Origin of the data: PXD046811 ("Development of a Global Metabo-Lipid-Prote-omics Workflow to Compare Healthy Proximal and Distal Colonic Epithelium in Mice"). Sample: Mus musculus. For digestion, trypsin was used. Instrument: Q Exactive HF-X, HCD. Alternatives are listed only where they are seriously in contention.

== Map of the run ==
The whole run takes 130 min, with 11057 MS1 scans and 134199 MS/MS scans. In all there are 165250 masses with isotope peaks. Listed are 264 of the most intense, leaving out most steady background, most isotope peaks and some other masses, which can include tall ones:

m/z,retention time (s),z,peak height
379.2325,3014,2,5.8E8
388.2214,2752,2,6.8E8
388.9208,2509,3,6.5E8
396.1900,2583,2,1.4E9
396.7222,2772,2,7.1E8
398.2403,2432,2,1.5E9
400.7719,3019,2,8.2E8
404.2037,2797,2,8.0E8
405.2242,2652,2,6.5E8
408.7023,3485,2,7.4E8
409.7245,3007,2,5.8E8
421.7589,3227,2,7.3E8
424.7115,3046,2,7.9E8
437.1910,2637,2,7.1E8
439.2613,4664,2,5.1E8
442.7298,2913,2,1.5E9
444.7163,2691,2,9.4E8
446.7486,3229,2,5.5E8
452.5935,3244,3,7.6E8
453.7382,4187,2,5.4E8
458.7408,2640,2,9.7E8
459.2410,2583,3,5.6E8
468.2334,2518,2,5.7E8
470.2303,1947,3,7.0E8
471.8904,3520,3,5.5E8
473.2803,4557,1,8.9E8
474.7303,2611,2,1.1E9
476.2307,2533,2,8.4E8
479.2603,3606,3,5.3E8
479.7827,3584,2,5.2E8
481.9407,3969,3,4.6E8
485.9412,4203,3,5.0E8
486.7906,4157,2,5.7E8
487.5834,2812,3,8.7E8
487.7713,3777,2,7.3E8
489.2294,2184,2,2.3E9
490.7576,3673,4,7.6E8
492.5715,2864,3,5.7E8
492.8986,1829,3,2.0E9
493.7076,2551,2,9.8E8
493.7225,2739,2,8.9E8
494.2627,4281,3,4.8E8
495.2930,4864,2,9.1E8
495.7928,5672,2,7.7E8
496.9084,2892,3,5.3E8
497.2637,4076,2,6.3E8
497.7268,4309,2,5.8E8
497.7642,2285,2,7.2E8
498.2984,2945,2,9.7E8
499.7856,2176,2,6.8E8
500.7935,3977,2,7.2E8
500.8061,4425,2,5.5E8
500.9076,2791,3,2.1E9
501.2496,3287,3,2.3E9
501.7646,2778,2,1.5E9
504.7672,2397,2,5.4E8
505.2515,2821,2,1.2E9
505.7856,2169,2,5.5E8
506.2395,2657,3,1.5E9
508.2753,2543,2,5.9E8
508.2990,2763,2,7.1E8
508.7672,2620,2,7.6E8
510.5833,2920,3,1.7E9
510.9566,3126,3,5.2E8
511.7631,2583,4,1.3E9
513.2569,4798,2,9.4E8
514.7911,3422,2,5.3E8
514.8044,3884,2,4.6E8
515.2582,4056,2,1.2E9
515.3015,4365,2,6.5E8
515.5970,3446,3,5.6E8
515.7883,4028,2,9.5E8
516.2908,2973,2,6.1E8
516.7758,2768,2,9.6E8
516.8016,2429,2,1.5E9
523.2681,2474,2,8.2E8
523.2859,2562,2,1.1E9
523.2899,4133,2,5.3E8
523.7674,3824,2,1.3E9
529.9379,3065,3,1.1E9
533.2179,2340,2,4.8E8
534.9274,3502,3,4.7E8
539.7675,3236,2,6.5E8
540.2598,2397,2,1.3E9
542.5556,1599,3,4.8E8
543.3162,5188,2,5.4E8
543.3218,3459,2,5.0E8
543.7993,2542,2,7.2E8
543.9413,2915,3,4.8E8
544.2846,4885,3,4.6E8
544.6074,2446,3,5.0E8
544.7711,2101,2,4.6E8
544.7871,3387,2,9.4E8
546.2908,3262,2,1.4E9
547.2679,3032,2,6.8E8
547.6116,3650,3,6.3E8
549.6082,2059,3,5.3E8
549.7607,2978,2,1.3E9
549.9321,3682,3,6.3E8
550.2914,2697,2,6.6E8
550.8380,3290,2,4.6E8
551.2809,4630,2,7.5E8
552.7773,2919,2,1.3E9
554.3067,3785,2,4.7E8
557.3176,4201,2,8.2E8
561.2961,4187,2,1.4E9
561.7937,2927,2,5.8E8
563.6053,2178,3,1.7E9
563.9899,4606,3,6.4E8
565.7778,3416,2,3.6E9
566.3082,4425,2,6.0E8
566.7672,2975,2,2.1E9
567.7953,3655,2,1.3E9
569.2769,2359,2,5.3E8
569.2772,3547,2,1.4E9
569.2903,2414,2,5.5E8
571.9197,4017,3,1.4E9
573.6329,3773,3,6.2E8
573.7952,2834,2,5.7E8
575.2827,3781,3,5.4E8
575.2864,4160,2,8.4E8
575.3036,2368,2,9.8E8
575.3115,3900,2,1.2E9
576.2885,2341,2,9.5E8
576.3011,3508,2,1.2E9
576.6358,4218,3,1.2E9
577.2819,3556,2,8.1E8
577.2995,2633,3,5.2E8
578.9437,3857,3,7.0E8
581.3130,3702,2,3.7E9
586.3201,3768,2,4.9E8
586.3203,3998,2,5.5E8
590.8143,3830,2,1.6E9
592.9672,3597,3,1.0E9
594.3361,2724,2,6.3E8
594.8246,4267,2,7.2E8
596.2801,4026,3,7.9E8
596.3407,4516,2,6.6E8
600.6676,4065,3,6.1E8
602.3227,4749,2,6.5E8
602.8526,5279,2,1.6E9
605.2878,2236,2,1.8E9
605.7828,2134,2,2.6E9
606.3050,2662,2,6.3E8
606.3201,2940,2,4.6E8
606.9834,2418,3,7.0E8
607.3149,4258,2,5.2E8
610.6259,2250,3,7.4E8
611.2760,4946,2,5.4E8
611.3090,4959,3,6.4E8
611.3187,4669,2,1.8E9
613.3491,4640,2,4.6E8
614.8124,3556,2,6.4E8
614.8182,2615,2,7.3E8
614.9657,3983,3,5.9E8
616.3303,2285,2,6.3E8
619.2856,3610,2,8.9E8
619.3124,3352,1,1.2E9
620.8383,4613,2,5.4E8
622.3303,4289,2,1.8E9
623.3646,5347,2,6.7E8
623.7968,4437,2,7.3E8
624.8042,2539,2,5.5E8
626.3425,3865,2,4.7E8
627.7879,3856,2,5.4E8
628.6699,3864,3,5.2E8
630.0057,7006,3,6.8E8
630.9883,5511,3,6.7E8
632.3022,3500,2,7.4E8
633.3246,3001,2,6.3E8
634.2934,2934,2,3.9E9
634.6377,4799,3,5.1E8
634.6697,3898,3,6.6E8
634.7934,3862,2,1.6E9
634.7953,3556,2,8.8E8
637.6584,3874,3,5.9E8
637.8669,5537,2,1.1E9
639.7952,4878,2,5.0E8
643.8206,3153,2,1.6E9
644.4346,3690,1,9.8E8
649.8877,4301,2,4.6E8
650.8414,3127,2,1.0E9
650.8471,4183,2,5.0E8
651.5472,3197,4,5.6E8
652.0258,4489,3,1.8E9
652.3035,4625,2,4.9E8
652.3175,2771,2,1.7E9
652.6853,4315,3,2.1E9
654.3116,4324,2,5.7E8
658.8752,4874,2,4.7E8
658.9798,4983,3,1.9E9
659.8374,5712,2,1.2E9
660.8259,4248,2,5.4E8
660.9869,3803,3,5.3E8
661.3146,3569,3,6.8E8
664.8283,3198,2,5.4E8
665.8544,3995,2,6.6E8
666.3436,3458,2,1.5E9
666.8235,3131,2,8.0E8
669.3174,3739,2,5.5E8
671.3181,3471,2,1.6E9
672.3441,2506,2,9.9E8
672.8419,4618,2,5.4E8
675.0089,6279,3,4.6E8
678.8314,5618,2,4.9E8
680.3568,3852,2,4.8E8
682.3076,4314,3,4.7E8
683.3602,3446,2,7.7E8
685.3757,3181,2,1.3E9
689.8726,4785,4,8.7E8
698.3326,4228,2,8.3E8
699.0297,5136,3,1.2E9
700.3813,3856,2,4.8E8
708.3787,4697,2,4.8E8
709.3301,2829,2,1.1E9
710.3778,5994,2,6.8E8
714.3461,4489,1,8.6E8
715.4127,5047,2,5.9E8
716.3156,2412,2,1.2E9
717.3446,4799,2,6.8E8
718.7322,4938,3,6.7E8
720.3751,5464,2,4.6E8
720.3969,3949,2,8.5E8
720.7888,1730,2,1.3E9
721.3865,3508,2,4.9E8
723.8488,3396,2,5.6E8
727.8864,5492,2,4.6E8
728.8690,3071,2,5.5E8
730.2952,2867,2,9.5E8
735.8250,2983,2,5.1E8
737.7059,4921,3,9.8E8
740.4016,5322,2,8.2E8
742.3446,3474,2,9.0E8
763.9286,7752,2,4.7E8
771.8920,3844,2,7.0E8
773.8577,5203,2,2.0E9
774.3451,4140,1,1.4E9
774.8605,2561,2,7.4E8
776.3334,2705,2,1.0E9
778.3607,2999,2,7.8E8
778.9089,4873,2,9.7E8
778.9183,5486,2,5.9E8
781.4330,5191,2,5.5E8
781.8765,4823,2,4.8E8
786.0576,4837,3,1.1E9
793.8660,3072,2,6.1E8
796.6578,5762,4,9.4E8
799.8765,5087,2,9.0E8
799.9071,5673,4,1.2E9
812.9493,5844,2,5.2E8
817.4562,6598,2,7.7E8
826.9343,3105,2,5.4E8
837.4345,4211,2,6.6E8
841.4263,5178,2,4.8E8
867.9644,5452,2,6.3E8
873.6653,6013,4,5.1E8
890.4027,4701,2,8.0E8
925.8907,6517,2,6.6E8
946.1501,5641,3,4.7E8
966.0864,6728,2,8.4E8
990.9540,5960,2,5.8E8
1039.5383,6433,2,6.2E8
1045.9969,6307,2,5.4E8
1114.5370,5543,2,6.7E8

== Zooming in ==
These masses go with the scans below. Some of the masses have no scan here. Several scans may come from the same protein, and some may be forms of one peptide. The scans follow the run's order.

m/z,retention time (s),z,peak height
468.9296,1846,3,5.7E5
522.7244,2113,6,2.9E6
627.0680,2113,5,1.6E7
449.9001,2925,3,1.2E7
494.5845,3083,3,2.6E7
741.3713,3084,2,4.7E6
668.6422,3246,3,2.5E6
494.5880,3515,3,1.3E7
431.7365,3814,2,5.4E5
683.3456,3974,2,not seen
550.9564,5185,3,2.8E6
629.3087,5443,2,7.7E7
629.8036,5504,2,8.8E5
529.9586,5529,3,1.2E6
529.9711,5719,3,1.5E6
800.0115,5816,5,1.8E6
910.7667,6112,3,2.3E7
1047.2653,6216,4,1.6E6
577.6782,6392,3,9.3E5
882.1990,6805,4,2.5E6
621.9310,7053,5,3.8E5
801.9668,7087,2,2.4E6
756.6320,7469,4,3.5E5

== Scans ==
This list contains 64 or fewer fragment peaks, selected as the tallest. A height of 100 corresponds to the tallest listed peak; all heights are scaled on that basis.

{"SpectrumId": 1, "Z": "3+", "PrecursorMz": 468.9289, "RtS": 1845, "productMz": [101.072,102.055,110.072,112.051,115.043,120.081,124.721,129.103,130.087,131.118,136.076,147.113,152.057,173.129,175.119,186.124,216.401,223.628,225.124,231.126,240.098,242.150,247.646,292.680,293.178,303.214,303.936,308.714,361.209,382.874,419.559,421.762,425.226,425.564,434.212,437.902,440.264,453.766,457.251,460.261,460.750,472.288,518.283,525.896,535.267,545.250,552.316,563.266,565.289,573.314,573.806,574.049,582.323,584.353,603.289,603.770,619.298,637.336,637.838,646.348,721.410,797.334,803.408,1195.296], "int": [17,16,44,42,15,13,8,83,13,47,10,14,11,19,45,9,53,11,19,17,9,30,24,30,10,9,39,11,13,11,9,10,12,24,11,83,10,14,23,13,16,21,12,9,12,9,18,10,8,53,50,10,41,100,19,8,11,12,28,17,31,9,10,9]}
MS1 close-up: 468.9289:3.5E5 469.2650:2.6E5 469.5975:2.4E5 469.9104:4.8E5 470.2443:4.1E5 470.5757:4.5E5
Labelled peaks:
ion	m/z
y1 +R	175.119
y5	584.353
y5++	292.680
y6 +H	721.410
y6++	361.209
y8++ +GK	453.766
y10++ +QE	582.323
y11++ +Q	646.348
b2 +LQ	242.150
y10-H2O++	573.314
y10-NH3++	573.806
y11-NH3++	637.838
b2-NH3	225.124
int HPAQ	434.212
imm(Q)	101.072
imm(E)	102.055
imm(H)	110.072
Hits:
  LQQEGKHPAQLR (confidence 0.99)
From: Pyrroline-5-carboxylate reductase 3 (Pycr3, Q9DCC4)

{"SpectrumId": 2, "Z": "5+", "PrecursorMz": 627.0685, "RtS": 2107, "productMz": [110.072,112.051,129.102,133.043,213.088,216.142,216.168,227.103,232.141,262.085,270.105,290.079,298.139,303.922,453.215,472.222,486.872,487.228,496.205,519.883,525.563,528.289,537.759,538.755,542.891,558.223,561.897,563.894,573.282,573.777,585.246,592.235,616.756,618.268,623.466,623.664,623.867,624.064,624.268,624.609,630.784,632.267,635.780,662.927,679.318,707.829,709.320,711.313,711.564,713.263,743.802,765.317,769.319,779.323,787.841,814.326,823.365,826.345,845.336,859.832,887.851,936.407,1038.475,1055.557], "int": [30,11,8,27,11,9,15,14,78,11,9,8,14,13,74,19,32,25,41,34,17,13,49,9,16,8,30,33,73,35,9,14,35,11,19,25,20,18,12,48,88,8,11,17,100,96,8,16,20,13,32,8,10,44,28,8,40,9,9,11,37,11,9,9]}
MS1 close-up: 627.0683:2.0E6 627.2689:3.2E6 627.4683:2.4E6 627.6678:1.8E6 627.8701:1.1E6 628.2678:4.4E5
Labelled peaks:
ion	m/z
y2 +GR	232.141
y8++	487.228
y9++ +T	537.759
y10++ +A	573.282
y11++ +D	630.784
y12++ +P	679.318
y12+++	453.215
y13++ +G	707.829
y13+++	472.222
y14++ +C[Carbamidomethyl]	787.841
y14+++	525.563
y15++ +A	823.365
y17++ +PE	936.407
y17+++	624.609
y20+++ +HC[Carbamidomethyl]H	769.319
b2 +C[Carbamidomethyl]E	290.079
b6	713.263
b7 +L	826.345
b12++	743.802
b12+++	496.205
b13++ +A	779.323
b13+++	519.883
b15++ +C[Carbamidomethyl]G	887.851
b15+++	592.235
b17+++ +PD	662.927
a1	133.043
a2	262.085
precursor-H2O^5	623.466
precursor-NH3^5	623.664
int PD	213.088
int PE	227.103
int PEA	298.139
imm(H)	110.072
precursor-NH3^5 13C	623.867
precursor-NH3^5 13C2	624.064
precursor-NH3^5 13C3	624.268
Hits:
  C[Carbamidomethyl]EHSQALHC[Carbamidomethyl]HPEAC[Carbamidomethyl]GPDATC[Carbamidomethyl]VNRPDGR (confidence 0.99)
From: Basement membrane-specific heparan sulfate proteoglycan core protein (Hspg2, E9PZ16)

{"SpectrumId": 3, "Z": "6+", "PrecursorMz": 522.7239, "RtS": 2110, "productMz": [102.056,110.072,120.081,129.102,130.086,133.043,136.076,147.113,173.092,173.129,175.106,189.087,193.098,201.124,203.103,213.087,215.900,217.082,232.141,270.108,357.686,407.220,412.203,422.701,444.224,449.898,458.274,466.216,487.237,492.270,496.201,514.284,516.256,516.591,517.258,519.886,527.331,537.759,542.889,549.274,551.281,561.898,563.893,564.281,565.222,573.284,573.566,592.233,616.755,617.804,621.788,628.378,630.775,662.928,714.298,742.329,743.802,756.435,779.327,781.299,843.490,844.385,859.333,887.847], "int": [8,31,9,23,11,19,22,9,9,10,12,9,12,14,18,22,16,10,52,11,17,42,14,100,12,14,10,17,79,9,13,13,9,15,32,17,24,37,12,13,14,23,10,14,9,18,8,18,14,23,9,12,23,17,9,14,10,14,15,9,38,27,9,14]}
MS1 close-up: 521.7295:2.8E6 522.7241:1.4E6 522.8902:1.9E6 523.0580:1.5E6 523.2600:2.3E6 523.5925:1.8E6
The same neutral mass as scan 2, in a different charge state and at about the same time. Shared peaks include that scan's b13+++, b15++, b15+++, b17+++, y2, y8++, y9++ and y10++.
Labelled peaks:
ion	m/z
y2 +GR	232.141
y4 +PD	444.224
y6++ +NR	357.686
y7++ +V	407.220
y8++ +C[Carbamidomethyl]	487.237
y9++ +T	537.759
y10++ +A	573.284
b12++	743.802
b12+++	496.201
b13++ +A	779.327
b13+++	519.886
b14++ +C[Carbamidomethyl]	859.333
b15++ +G	887.847
b15+++	592.233
b17+++ +PD	662.928
y11-H2O++	621.788
a1	133.043
int GPD	270.108
imm(E)	102.056
imm(H)	110.072
Hits:
  C[Carbamidomethyl]EHSQALHC[Carbamidomethyl]HPEAC[Carbamidomethyl]GPDATC[Carbamidomethyl]VNRPDGR (confidence 0.90)
From: Basement membrane-specific heparan sulfate proteoglycan core protein (Hspg2, E9PZ16)

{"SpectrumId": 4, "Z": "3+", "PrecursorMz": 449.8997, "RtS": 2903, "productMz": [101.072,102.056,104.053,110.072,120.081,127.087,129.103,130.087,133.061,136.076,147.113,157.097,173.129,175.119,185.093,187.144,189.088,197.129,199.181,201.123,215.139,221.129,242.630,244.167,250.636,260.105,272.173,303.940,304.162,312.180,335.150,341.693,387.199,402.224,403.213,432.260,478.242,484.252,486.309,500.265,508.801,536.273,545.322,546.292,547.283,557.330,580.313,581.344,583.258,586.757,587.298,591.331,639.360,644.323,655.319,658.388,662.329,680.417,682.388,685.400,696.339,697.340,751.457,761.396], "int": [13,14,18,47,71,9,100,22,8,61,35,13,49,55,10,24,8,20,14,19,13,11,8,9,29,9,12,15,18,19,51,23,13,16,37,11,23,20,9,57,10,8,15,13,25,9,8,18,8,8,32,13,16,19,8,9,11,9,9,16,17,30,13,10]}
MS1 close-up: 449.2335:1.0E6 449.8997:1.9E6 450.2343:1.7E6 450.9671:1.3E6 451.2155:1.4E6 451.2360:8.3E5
Labelled peaks:
ion	m/z
y1 +R	175.119
y3 +PM	403.213
y4 +P	500.265
y4++	250.636
y5 +S	587.298
y7++ +SV	387.199
b5	478.242
b7 +PS	662.329
b8 +V	761.396
a2	127.087
imm(M)	104.053
imm(H)	110.072
Hits:
  GPSHVPSVSPPMR (confidence 0.99)
From: Basement membrane-specific heparan sulfate proteoglycan core protein (Hspg2, E9PZ16)

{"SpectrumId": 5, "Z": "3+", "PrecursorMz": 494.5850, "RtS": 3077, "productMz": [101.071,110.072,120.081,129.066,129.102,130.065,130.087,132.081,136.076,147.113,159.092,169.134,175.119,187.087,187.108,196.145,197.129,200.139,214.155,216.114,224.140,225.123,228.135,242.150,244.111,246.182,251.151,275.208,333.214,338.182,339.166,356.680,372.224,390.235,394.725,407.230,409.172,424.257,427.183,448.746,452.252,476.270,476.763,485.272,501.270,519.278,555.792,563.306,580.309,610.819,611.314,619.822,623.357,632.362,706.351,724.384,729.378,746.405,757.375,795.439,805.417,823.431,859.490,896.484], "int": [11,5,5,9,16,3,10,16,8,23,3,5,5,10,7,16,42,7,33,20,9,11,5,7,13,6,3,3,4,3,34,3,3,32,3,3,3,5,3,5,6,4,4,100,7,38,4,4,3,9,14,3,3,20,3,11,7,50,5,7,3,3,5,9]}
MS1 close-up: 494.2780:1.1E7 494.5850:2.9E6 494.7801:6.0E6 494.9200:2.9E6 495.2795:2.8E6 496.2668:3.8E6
Labelled peaks:
ion	m/z
y1 +K	147.113
y2 +K	275.208
y5 +NAY	623.357
y7 +AT	795.439
y8 +T	896.484
y8++	448.746
y10++ +DV	555.792
y11++ +Q	619.822
b2 +GW	244.111
y1-H2O	129.102
y1-NH3	130.087
y11-H2O++	610.819
y11-NH3++	611.314
a2	216.114
imm(Q)	101.071
imm(Y)	136.076
imm(W)	159.092
Hits:
  GWQDVTATNAYKK (confidence 0.99)
From: Tumor protein D52 (Tpd52, Q62393)
Likely co-fragmented peptide: QINLEGSVK/2 at m/z 494.28, with b2 242.150, y2 246.182, y3 333.214, y4 390.235, y5 519.278, y6 632.362, y7 746.405, y8 859.490

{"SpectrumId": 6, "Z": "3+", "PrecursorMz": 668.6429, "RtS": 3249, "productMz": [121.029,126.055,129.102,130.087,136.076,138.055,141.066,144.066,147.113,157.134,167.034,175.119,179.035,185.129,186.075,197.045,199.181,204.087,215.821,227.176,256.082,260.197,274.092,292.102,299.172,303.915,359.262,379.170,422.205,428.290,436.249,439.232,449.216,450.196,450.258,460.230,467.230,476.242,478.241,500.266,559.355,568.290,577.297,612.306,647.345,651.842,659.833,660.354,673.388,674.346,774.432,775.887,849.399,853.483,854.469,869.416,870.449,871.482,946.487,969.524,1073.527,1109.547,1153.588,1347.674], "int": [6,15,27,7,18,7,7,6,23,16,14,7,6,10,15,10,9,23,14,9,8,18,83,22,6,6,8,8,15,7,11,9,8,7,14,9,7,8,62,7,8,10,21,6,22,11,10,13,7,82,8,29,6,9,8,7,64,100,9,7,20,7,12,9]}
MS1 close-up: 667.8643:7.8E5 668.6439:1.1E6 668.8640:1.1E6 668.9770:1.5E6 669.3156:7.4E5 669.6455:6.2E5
Labelled peaks: no ion series assigned
Hits: unknown

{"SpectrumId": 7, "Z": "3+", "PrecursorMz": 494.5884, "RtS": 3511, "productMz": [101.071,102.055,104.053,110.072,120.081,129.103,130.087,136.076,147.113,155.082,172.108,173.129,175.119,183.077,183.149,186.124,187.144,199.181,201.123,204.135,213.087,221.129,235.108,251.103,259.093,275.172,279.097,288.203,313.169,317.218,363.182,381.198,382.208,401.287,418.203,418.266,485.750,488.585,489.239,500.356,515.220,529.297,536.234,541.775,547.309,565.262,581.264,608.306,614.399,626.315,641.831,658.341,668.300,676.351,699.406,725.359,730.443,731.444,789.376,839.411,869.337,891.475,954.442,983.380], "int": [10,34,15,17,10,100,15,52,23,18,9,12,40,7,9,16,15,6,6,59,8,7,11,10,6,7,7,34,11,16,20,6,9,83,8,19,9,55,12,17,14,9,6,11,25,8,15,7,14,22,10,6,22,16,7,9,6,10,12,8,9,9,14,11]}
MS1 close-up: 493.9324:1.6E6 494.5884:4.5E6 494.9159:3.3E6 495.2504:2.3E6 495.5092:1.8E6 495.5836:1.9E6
Labelled peaks:
ion	m/z
y1 +K	147.113
y2 +G	204.135
y3 +I	317.218
y4 +T	418.266
y5 +E	547.309
y6 +E	676.351
y7 +Y	839.411
y8 +D	954.442
y9++ +K	541.775
y11++ +SL	641.831
y1-H2O	129.103
y1-NH3	130.087
y2-H2O	186.124
y4-NH3++	201.123
y5-H2O	529.297
y6-H2O	658.341
b2-NH3	183.077
b4-H2O	382.208
b6-NH3	626.315
b6-H2O++	313.169
b7-NH3	789.376
a1	101.071
a2	172.108
precursor-H2O+++	488.585
int KDYE	536.234
imm(E)	102.055
imm(Y)	136.076
Hits:
  QASLKDYEETIGK (confidence 0.99)
From: Alpha-aminoadipic semialdehyde dehydrogenase (Aldh7a1, Q9DBF1)

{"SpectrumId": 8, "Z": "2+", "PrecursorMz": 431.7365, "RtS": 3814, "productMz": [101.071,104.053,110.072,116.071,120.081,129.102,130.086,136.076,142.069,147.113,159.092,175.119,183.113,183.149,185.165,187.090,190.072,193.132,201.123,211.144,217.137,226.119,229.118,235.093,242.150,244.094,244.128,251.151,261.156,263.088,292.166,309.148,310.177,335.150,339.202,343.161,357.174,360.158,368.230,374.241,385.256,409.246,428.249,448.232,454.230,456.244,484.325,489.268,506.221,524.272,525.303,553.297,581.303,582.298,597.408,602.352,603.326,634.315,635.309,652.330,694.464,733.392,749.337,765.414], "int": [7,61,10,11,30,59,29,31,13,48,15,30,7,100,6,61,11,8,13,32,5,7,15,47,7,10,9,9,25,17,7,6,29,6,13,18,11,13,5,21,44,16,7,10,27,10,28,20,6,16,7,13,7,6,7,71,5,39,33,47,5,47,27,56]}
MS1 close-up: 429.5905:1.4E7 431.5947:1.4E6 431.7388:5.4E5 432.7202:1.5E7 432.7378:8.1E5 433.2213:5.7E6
Labelled peaks:
ion	m/z
y1 +K	147.113
y2 +Y	310.177
y3 +V	409.246
b4	454.230
b5 +V	553.297
y1-H2O	129.102
y1-NH3	130.086
y2-H2O	292.166
b3-H2O	339.202
a5	525.303
imm(Y)	136.076
Hits:
  KEVN[Ammonia-loss]VYK (confidence 0.30)
  another sequence or form (confidence 0.70)
From: PDZ domain-containing protein GIPC2 (Gipc2, Q9Z2H7), if the peptide is right

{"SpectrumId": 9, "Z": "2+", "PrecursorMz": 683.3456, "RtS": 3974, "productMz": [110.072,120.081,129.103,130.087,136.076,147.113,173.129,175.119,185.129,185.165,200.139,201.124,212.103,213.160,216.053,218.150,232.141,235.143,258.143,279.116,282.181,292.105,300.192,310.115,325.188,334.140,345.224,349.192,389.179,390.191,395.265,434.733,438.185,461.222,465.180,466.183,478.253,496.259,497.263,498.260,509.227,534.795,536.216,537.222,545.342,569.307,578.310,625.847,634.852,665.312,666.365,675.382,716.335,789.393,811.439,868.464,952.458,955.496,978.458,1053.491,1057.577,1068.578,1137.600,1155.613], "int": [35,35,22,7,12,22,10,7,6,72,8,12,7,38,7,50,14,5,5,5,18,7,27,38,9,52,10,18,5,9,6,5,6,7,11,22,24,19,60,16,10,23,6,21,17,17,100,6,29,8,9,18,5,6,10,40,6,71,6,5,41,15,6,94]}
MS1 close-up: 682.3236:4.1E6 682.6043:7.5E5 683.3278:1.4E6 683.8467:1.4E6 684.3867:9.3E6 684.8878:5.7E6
Labelled peaks: no ion series assigned
Hits: no confident match

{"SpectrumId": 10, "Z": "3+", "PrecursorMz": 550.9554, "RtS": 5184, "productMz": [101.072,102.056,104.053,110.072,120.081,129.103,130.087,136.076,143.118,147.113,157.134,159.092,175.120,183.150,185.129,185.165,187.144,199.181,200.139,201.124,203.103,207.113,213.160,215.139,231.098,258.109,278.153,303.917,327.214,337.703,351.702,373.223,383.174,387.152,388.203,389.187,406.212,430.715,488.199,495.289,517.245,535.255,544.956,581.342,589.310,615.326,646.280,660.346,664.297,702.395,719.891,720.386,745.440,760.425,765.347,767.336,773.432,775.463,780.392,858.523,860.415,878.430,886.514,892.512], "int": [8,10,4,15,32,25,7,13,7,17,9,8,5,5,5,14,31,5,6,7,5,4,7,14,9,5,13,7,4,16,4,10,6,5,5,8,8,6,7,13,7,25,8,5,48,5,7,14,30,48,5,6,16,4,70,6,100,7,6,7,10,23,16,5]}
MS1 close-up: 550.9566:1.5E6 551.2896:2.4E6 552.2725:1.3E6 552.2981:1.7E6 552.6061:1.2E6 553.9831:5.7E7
Labelled peaks:
ion	m/z
y1 +K	147.113
y2 +M	278.153
y3 +Q	406.212
y4 +E	535.255
y5 +E	664.297
y6 +T	765.347
y6++	383.174
y7 +L	878.430
b3 +GIR	327.214
b5 +FD	589.310
b6 +L	702.395
b6++	351.702
b7 +A	773.432
b8 +L	886.514
y1-H2O	129.103
y1-NH3	130.087
y3-H2O	388.203
y3-NH3	389.187
y4-H2O	517.245
y7-H2O	860.415
y7-H2O++	430.715
a2	143.118
a7	745.440
a8	858.523
precursor-H2O+++	544.956
int LA-CO	157.134
int LA	185.129
int LT-CO	187.144
int TE-CO	203.103
int LT	215.139
int TE	231.098
int EQ	258.109
int EEQ	387.152
int TEEQ	488.199
imm(Q)	101.072
imm(E)	102.056
imm(M)	104.053
imm(F)	120.081
Hits:
  GIRFDLALTEEQMK (confidence 0.99)
From: Large ribosomal subunit protein bL19m (Mrpl19, Q9D338)

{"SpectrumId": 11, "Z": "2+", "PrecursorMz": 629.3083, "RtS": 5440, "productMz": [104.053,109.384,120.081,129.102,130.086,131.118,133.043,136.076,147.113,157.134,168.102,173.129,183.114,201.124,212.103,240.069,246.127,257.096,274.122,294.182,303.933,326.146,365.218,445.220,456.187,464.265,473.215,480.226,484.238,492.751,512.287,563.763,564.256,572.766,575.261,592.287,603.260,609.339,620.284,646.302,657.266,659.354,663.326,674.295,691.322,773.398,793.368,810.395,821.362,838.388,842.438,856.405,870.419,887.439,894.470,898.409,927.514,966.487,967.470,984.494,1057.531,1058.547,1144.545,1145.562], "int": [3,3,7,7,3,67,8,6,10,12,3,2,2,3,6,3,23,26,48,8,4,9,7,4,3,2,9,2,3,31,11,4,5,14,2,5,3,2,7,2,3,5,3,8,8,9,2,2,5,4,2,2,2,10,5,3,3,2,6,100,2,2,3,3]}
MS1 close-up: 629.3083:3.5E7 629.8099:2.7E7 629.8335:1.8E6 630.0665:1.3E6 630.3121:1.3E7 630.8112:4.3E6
Labelled peaks:
ion	m/z
y1 +K	147.113
y2 +F	294.182
y3 +A	365.218
y4 +F	512.287
y5 +F	659.354
y6 +N	773.398
y7 +N	887.439
y8 +P	984.494
y8++	492.751
y9++ +C[Carbamidomethyl]	572.766
b2 +IC[Carbamidomethyl]	274.122
y1-H2O	129.102
y1-NH3	130.086
y7-NH3	870.419
y8-NH3	967.470
y8-NH3++	484.238
y9-NH3++	564.256
a2	246.127
int PN	212.103
int PNN	326.146
int PNNF	473.215
int NFFA	480.226
int PNNFF	620.284
int PNNFFA	691.322
imm(F)	120.081
imm(C(cam))	133.043
Hits:
  IC[Carbamidomethyl]PNNFFAFK (confidence 0.99)
From: Protein FAM3D (Fam3d, P97805)

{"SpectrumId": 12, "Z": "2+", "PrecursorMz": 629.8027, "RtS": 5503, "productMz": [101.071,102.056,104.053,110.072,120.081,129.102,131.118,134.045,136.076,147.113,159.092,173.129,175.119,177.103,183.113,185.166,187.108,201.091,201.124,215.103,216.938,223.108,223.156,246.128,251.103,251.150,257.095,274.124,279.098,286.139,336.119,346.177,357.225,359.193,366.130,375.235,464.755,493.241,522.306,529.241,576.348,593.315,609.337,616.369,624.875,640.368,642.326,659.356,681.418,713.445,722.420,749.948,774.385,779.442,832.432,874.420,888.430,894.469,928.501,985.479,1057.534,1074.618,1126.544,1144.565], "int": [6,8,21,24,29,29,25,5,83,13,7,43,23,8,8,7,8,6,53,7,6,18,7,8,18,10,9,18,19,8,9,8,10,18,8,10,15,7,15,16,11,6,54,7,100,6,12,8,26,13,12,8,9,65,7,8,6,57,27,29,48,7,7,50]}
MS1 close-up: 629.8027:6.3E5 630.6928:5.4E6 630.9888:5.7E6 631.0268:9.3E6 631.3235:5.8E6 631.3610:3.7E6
Compared with scan 11, the neutral mass is about 0.99 Da heavier. Recurring here: that scan's b2, y1 and y5. Shifted by that mass, divided by the ion's charge: that scan's y6 to 774.385, y7 to 888.430, y8 to 985.479, y8++ to 493.241.
Labelled peaks:
ion	m/z
y1 +K	147.113
y5	659.356
y6 +N[Deamidated]	774.385
y7 +N	888.430
y8 +P	985.479
y8++	493.241
b2 +IC[Carbamidomethyl]	274.124
y1-H2O	129.102
y5-NH3	642.326
a2	246.128
imm(F)	120.081
Hits:
  IC[Carbamidomethyl]PNN[Deamidated]FFAFK (confidence 0.75)
  another sequence or form (confidence 0.25)
From: Protein FAM3D (Fam3d, P97805), if the peptide is right

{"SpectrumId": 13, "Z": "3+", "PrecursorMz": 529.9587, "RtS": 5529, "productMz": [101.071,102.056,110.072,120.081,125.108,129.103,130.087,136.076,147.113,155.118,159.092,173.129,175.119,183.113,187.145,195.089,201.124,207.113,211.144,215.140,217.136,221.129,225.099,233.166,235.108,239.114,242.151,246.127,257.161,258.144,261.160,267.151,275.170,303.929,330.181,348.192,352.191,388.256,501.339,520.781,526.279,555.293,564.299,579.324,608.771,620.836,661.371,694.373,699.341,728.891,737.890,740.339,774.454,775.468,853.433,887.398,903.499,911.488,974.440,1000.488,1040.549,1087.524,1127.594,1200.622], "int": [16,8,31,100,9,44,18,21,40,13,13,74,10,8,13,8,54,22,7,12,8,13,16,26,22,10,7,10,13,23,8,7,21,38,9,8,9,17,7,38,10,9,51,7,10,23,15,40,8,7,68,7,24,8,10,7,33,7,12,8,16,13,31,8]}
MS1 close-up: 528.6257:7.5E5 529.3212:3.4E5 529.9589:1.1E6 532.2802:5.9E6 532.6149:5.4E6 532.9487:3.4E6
Labelled peaks:
ion	m/z
y1 +K	147.113
y2 +Q	275.170
y3 +L	388.256
y4 +L	501.339
y5 +C[Carbamidomethyl]	661.371
y6 +L	774.454
y7 +E	903.499
y8 +H	1040.549
y8++	520.781
y9 +S	1127.594
y9++	564.299
y10++ +I	620.836
y11++ +F	694.373
y12++ +S	737.890
b2 +LS	201.124
b3 +F	348.192
b9	1087.524
y1-H2O	129.103
y1-NH3	130.087
y2-H2O	257.161
y2-NH3	258.144
y9-H2O++	555.293
y12-H2O++	728.891
b2-H2O	183.113
b3-H2O	330.181
a2	173.129
int SF-CO	207.113
int SH	225.099
int FI-CO	233.166
int SF	235.108
int LQ	242.151
int FI	261.160
imm(Q)	101.071
imm(E)	102.056
imm(H)	110.072
imm(F)	120.081
Hits:
  LSFISHELC[Carbamidomethyl]LLQK (confidence 0.99)
From: Leucine-rich repeat-containing protein 40 (Lrrc40, Q9CRC8)

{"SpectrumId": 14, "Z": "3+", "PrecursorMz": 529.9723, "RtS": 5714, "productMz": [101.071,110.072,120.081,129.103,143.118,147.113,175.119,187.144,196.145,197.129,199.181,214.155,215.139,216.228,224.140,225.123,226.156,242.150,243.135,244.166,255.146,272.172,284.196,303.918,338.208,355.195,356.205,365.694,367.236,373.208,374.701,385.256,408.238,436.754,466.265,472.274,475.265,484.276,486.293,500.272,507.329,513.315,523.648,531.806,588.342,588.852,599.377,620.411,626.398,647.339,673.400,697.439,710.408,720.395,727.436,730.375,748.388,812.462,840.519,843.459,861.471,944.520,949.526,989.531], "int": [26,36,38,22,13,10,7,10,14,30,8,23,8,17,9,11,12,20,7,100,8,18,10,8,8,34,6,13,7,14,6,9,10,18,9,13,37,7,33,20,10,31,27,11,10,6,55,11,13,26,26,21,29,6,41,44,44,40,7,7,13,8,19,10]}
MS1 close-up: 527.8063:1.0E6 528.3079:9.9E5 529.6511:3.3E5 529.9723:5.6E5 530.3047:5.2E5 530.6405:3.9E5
Labelled peaks:
ion	m/z
y1 +K	147.113
y2 +P	244.166
y3 +E	373.208
y4 +I	486.293
y5 +L	599.377
y6 +Q	727.436
y7 +L	840.519
b4	500.272
b5 +F	647.339
b6 +T	748.388
b6++	374.701
b7 +L	861.471
b8 +Q	989.531
y1-H2O	129.103
y2-H2O	226.156
y3-H2O	355.195
y6-NH3	710.408
b6-H2O	730.375
b6-H2O++	365.694
b7-H2O	843.459
a4	472.274
a6	720.395
int TL-CO	187.144
int TL-H2O	197.129
int LQ-CO	214.155
int TL	215.139
int EL-H2O	225.123
int LQ	242.150
int EL	243.135
int QLIE	484.276
imm(Q)	101.071
imm(F)	120.081
Hits:
  KEELFTLQLIEPK (confidence 0.99)
From: PDZ domain-containing protein GIPC2 (Gipc2, Q9Z2H7)

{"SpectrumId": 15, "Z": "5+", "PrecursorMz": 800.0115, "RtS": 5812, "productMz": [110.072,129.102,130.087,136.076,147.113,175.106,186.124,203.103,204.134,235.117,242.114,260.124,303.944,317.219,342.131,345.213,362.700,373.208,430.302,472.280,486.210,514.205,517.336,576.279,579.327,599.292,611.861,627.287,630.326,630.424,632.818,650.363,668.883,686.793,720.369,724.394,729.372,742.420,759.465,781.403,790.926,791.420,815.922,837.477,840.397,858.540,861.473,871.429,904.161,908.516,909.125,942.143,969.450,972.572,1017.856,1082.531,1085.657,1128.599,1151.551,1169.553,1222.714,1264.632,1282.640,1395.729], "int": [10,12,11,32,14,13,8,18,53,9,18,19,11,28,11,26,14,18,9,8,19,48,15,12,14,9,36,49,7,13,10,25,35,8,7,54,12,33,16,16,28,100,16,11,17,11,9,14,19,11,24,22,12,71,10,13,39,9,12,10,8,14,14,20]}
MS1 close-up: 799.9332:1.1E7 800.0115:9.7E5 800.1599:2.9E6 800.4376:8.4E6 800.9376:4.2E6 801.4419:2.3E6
Labelled peaks:
ion	m/z
y4	579.327
y5 +A	650.363
y6 +M	781.403
b24+++	861.473
b25+++ +Q	904.161
b28+++ +PDE	1017.856
b26-NH3++	1395.729
imm(H)	110.072
imm(Y)	136.076
Hits:
  LC[Carbamidomethyl]PHPLLRPPASAAPQAILC[Carbamidomethyl]HPALQPDEYMAYLQR via the M+1 peak (confidence 0.35)
  another sequence or form (confidence 0.65)
From: Protein OS-9 (Os9, Q8K2C7), if the peptide is right

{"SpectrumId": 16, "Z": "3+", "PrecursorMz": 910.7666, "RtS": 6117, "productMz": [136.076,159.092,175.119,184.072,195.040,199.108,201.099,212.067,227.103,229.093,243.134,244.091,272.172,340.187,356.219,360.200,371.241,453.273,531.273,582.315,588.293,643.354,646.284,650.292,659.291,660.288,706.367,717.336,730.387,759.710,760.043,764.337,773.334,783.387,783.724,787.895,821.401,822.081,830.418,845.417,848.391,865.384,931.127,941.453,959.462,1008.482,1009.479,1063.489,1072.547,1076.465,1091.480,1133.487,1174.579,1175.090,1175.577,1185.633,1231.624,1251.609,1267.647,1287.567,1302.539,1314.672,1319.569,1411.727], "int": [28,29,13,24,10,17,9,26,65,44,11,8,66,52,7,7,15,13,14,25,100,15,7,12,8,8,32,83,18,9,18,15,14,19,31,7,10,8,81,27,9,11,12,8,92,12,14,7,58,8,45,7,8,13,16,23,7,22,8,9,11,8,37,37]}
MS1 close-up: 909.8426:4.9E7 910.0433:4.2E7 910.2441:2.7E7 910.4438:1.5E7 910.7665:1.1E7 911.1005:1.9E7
Labelled peaks:
ion	m/z
y1 +R	175.119
y2 +P	272.172
y3 +V	371.241
y4 +C[Carbamidomethyl]	531.273
y5 +G	588.293
y6 +E	717.336
y7 +L	830.418
y8 +E	959.462
y9 +L	1072.547
y10 +L	1185.633
y11 +E	1314.672
y12 +P	1411.727
y12++	706.367
y21++	1251.609
b2 +NN	229.093
b9	1076.465
b10 +G	1133.487
b11 +W	1319.569
b11++	660.288
b13++ +PE	773.334
y8-H2O	941.453
b2-NH3	212.067
b11-NH3	1302.539
b13-H2O++	764.337
b18-NH3++	1063.489
a2	201.099
int PE-CO	199.108
int PE	227.103
int EL	243.134
int PEL	340.187
int ELL	356.219
int PELL	453.273
int PELLE	582.315
imm(Y)	136.076
imm(W)	159.092
Hits:
  NNPETNKYDGWPELLELEGC[Carbamidomethyl]VPR (confidence 0.99)
From: Protein FAM3D (Fam3d, P97805)

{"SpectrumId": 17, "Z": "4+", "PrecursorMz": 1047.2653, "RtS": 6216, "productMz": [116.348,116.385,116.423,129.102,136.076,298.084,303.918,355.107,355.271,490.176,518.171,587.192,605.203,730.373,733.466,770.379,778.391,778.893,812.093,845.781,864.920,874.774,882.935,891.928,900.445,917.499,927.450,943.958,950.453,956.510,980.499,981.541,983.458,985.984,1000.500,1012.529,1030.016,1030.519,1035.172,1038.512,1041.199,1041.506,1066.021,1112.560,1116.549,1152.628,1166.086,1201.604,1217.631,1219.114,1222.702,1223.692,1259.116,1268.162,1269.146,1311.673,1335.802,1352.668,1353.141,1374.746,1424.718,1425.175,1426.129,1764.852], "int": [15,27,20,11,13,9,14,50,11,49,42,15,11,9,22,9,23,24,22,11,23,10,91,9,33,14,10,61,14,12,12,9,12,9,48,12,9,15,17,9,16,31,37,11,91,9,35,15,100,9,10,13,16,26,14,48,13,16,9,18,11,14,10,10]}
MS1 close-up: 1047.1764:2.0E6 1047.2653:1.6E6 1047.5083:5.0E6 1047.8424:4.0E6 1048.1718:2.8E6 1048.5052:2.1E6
Labelled peaks:
ion	m/z
y14++	864.920
y15++ +A	900.445
y16++ +S	943.958
y17++ +L	1000.500
y18++ +M	1066.021
y19++ +T	1116.549
y20++ +V	1166.086
y21++ +A	1201.604
y22++ +D	1259.116
b9	956.510
b11 +PV	1152.628
b17++	891.928
b18++ +A	927.450
b17-H2O	1764.852
b28-H2O++	1424.718
int LLK	355.271
Hits:
  GEQGLLKTEPVAEEGEDAVTMLSAPEALTEEEQEELRR via the M+2 peak (confidence 0.90)
From: a variant or close relative of Tumor protein D52 (Tpd52, Q62393)

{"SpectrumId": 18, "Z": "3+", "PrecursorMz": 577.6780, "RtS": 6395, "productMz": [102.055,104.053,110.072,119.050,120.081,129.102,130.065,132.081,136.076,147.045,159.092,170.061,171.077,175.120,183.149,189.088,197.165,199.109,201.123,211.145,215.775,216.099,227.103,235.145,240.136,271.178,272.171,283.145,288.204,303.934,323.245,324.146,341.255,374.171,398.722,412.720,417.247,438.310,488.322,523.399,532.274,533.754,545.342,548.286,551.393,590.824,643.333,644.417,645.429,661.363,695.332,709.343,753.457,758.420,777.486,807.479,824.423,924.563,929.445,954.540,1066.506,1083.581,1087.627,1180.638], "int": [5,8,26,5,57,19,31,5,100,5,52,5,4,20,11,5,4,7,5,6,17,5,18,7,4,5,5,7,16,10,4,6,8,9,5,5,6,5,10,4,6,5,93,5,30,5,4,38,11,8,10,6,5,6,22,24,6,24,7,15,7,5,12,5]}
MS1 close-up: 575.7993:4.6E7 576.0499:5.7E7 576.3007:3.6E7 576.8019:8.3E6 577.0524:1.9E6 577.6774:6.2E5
Labelled peaks:
ion	m/z
y1 +R	175.120
y2 +L	288.204
y4 +SI	488.322
y5 +G	545.342
y6 +V	644.417
y7 +Y	807.479
y8 +F	954.540
y9 +E	1083.581
y10 +P	1180.638
y10++	590.824
b3 +KVL	341.255
b4 +P	438.310
b5 +I	551.393
b7 +PE	777.486
b8 +F	924.563
b9 +Y	1087.627
y2-NH3	271.178
b2-NH3	211.145
b3-H2O	323.245
a5	523.399
int PE-CO	199.109
int SI	201.123
int PE	227.103
int PEF	374.171
imm(E)	102.055
imm(F)	120.081
imm(Y)	136.076
Hits:
  KVLPIPEFYVGSILR (confidence 0.99)
From: Large ribosomal subunit protein bL19m (Mrpl19, Q9D338)

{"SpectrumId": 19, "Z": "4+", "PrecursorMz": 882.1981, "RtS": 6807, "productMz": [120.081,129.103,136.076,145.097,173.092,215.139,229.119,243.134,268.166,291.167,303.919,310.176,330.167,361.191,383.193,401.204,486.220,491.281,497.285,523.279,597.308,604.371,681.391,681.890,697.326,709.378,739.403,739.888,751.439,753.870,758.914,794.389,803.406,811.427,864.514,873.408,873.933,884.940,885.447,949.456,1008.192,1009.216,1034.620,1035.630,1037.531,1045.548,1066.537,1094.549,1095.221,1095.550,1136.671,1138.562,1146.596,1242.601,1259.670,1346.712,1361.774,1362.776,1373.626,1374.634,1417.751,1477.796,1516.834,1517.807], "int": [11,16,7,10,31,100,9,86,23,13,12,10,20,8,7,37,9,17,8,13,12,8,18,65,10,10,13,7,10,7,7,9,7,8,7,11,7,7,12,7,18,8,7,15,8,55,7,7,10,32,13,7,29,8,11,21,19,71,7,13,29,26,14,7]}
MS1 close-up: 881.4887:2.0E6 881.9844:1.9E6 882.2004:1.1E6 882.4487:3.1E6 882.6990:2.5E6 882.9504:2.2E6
Labelled peaks:
ion	m/z
y2 +YK	310.176
y4 +TW	597.308
y6 +TI	811.427
y8 +PH	1045.548
y8++	523.279
y9 +T	1146.596
y10 +L	1259.670
y11 +S	1346.712
y12 +A	1417.751
y12++	709.378
y13++ +V	758.914
y18++	1066.537
y23+++	885.447
y27+++	1008.192
y30+++ +SSS	1095.221
b2 +IE	243.134
b3 +S	330.167
y1-H2O	129.103
b5-H2O	486.220
a2	215.139
int LD	229.119
imm(Y)	136.076
y30+++ 13C	1095.550
Hits:
  IESSSPSLANGHTLDLNC[Carbamidomethyl]LVASLTPHTITWYK (confidence 0.90)
From: Basement membrane-specific heparan sulfate proteoglycan core protein (Hspg2, E9PZ16)
Likely co-fragmented peptide: ATIDPETGLLFLSLSKG/2 at m/z 881.49, with b2 173.092, y3 291.167, b4 401.204, y5 491.281, y6 604.371, y7 751.439, y8 864.514, y10 1034.620, y13 1361.774

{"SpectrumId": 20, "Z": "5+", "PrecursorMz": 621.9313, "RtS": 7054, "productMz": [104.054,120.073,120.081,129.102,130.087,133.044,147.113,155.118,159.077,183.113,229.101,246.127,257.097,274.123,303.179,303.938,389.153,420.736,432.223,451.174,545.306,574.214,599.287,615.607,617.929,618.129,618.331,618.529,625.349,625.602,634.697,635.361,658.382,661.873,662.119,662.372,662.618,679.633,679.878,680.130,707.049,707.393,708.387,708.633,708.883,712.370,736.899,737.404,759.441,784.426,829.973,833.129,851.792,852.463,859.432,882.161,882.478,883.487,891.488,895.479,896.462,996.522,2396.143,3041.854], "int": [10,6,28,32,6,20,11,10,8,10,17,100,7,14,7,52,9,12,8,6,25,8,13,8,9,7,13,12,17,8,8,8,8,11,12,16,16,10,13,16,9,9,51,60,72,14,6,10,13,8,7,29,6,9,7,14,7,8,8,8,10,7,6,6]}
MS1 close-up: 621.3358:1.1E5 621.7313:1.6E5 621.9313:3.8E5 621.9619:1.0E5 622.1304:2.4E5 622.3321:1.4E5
Labelled peaks: no ion series assigned
Hits: no reliable match

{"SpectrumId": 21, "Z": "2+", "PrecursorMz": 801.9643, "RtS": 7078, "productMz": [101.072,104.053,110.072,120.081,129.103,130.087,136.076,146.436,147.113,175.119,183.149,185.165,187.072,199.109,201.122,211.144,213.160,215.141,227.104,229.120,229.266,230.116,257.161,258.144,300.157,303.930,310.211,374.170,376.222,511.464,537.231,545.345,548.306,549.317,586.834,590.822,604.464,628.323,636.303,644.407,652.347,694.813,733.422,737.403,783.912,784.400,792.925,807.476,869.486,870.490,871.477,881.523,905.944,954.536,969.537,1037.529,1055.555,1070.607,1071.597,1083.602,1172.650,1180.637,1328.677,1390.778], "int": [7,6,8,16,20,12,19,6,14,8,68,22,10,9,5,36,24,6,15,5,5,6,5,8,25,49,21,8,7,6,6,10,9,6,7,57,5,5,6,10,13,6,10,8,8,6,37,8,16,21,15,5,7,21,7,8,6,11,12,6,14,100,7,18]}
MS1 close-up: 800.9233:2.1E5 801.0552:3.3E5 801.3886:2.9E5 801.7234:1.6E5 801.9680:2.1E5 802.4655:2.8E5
Compared with scan 18, the neutral mass is about 128.10 Da lighter. Shared peaks include that scan's y1, y5, y6, y7, y8, y9, y10 and y10++. Shifted by that mass: that scan's b3 to 213.160 (b2 here), b4 to 310.211 (b3 here).
Labelled peaks:
ion	m/z
y1 +R	175.119
y5	545.345
y6 +V	644.407
y7 +Y	807.476
y8 +F	954.536
y9 +E	1083.602
y10 +P	1180.637
y10++	590.822
y12 +PI	1390.778
b2 +VL	213.160
b3 +P	310.211
a2	185.165
int GSI	258.144
int PEF	374.170
int PEFY	537.231
int PEFYV	636.303
imm(F)	120.081
imm(Y)	136.076
Hits:
  VLPIPEFYVGSILR (confidence 0.99)
From: Large ribosomal subunit protein bL19m (Mrpl19, Q9D338)

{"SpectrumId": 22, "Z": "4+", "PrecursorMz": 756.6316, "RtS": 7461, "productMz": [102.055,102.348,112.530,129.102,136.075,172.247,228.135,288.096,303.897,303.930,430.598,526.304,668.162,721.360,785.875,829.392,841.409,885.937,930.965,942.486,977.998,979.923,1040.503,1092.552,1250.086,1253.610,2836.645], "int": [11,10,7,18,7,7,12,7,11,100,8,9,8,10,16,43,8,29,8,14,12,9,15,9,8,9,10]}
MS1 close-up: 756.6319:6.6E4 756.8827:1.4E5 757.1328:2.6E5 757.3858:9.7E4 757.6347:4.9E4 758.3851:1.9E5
Labelled peaks:
ion	m/z
y8	1040.503
y11++ +LC[Carbamidomethyl]K	721.360
y12++ +E	785.875
y13++ +S	829.392
y14++ +I	885.937
y15++ +L	942.486
y16++ +A	977.998
b2 +LN	228.135
b5 +NAL	526.304
b8 +GEE	841.409
y1-H2O	129.102
imm(E)	102.055
imm(Y)	136.075
Hits:
  LNNALGEEVEALISELC[Carbamidomethyl]KPNEFDKYK (confidence 0.90)
From: Protein Shroom3 (Shroom3, Q9QXN0)

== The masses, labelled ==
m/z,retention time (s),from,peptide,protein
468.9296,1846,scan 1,LQQEGKHPAQLR,Pycr3
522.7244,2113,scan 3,C[Carbamidomethyl]EHSQALHC[Carbamidomethyl]HPEAC[Carbamidomethyl]GPDATC[Carbamidomethyl]VNRPDGR,Hspg2
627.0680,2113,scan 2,C[Carbamidomethyl]EHSQALHC[Carbamidomethyl]HPEAC[Carbamidomethyl]GPDATC[Carbamidomethyl]VNRPDGR,Hspg2
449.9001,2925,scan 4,GPSHVPSVSPPMR,Hspg2
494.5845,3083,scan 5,GWQDVTATNAYKK,Tpd52
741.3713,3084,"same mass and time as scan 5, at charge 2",GWQDVTATNAYKK,Tpd52
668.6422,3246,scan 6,no label,-
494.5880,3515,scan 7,QASLKDYEETIGK,Aldh7a1
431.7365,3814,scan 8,KEVN[Ammonia-loss]VYK (only a guess),"Gipc2, if the peptide is right"
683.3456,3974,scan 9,no label,-
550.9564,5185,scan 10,GIRFDLALTEEQMK,Mrpl19
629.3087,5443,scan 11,IC[Carbamidomethyl]PNNFFAFK,Fam3d
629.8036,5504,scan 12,IC[Carbamidomethyl]PNN[Deamidated]FFAFK (uncertain),"Fam3d, if the peptide is right"
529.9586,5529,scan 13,LSFISHELC[Carbamidomethyl]LLQK,Lrrc40
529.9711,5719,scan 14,KEELFTLQLIEPK,Gipc2
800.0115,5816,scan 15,LC[Carbamidomethyl]PHPLLRPPASAAPQAILC[Carbamidomethyl]HPALQPDEYMAYLQR via the M+1 peak (only a guess),"Os9, if the peptide is right"
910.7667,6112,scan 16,NNPETNKYDGWPELLELEGC[Carbamidomethyl]VPR,Fam3d
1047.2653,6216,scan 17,GEQGLLKTEPVAEEGEDAVTMLSAPEALTEEEQEELRR via the M+2 peak,a variant or close relative of Tpd52
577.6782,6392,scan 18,KVLPIPEFYVGSILR,Mrpl19
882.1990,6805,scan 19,IESSSPSLANGHTLDLNC[Carbamidomethyl]LVASLTPHTITWYK,Hspg2
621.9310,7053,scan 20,no label,-
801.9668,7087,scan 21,VLPIPEFYVGSILR,Mrpl19
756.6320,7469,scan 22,LNNALGEEVEALISELC[Carbamidomethyl]KPNEFDKYK,Shroom3

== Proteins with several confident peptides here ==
- Scans 2, 3, 4 and 19: 3 peptides of Basement membrane-specific heparan sulfate proteoglycan core protein (Hspg2, E9PZ16). These scans cover residues 2536-2567, 2619-2631 and 3873-3899 of its 4383 residues.
- Scans 5 and 17: 2 peptides of Tumor protein D52 (Tpd52, Q62393) or of its close relatives.
- Scans 10, 18 and 21: 3 peptides of Large ribosomal subunit protein bL19m (Mrpl19, Q9D338). These scans cover residues 104-118 and 242-255 of its 292 residues.
- Scans 11 and 16: 2 peptides of Protein FAM3D (Fam3d, P97805). These scans cover residues 59-68 and 198-220 of its 223 residues. Scan 12 may belong here too.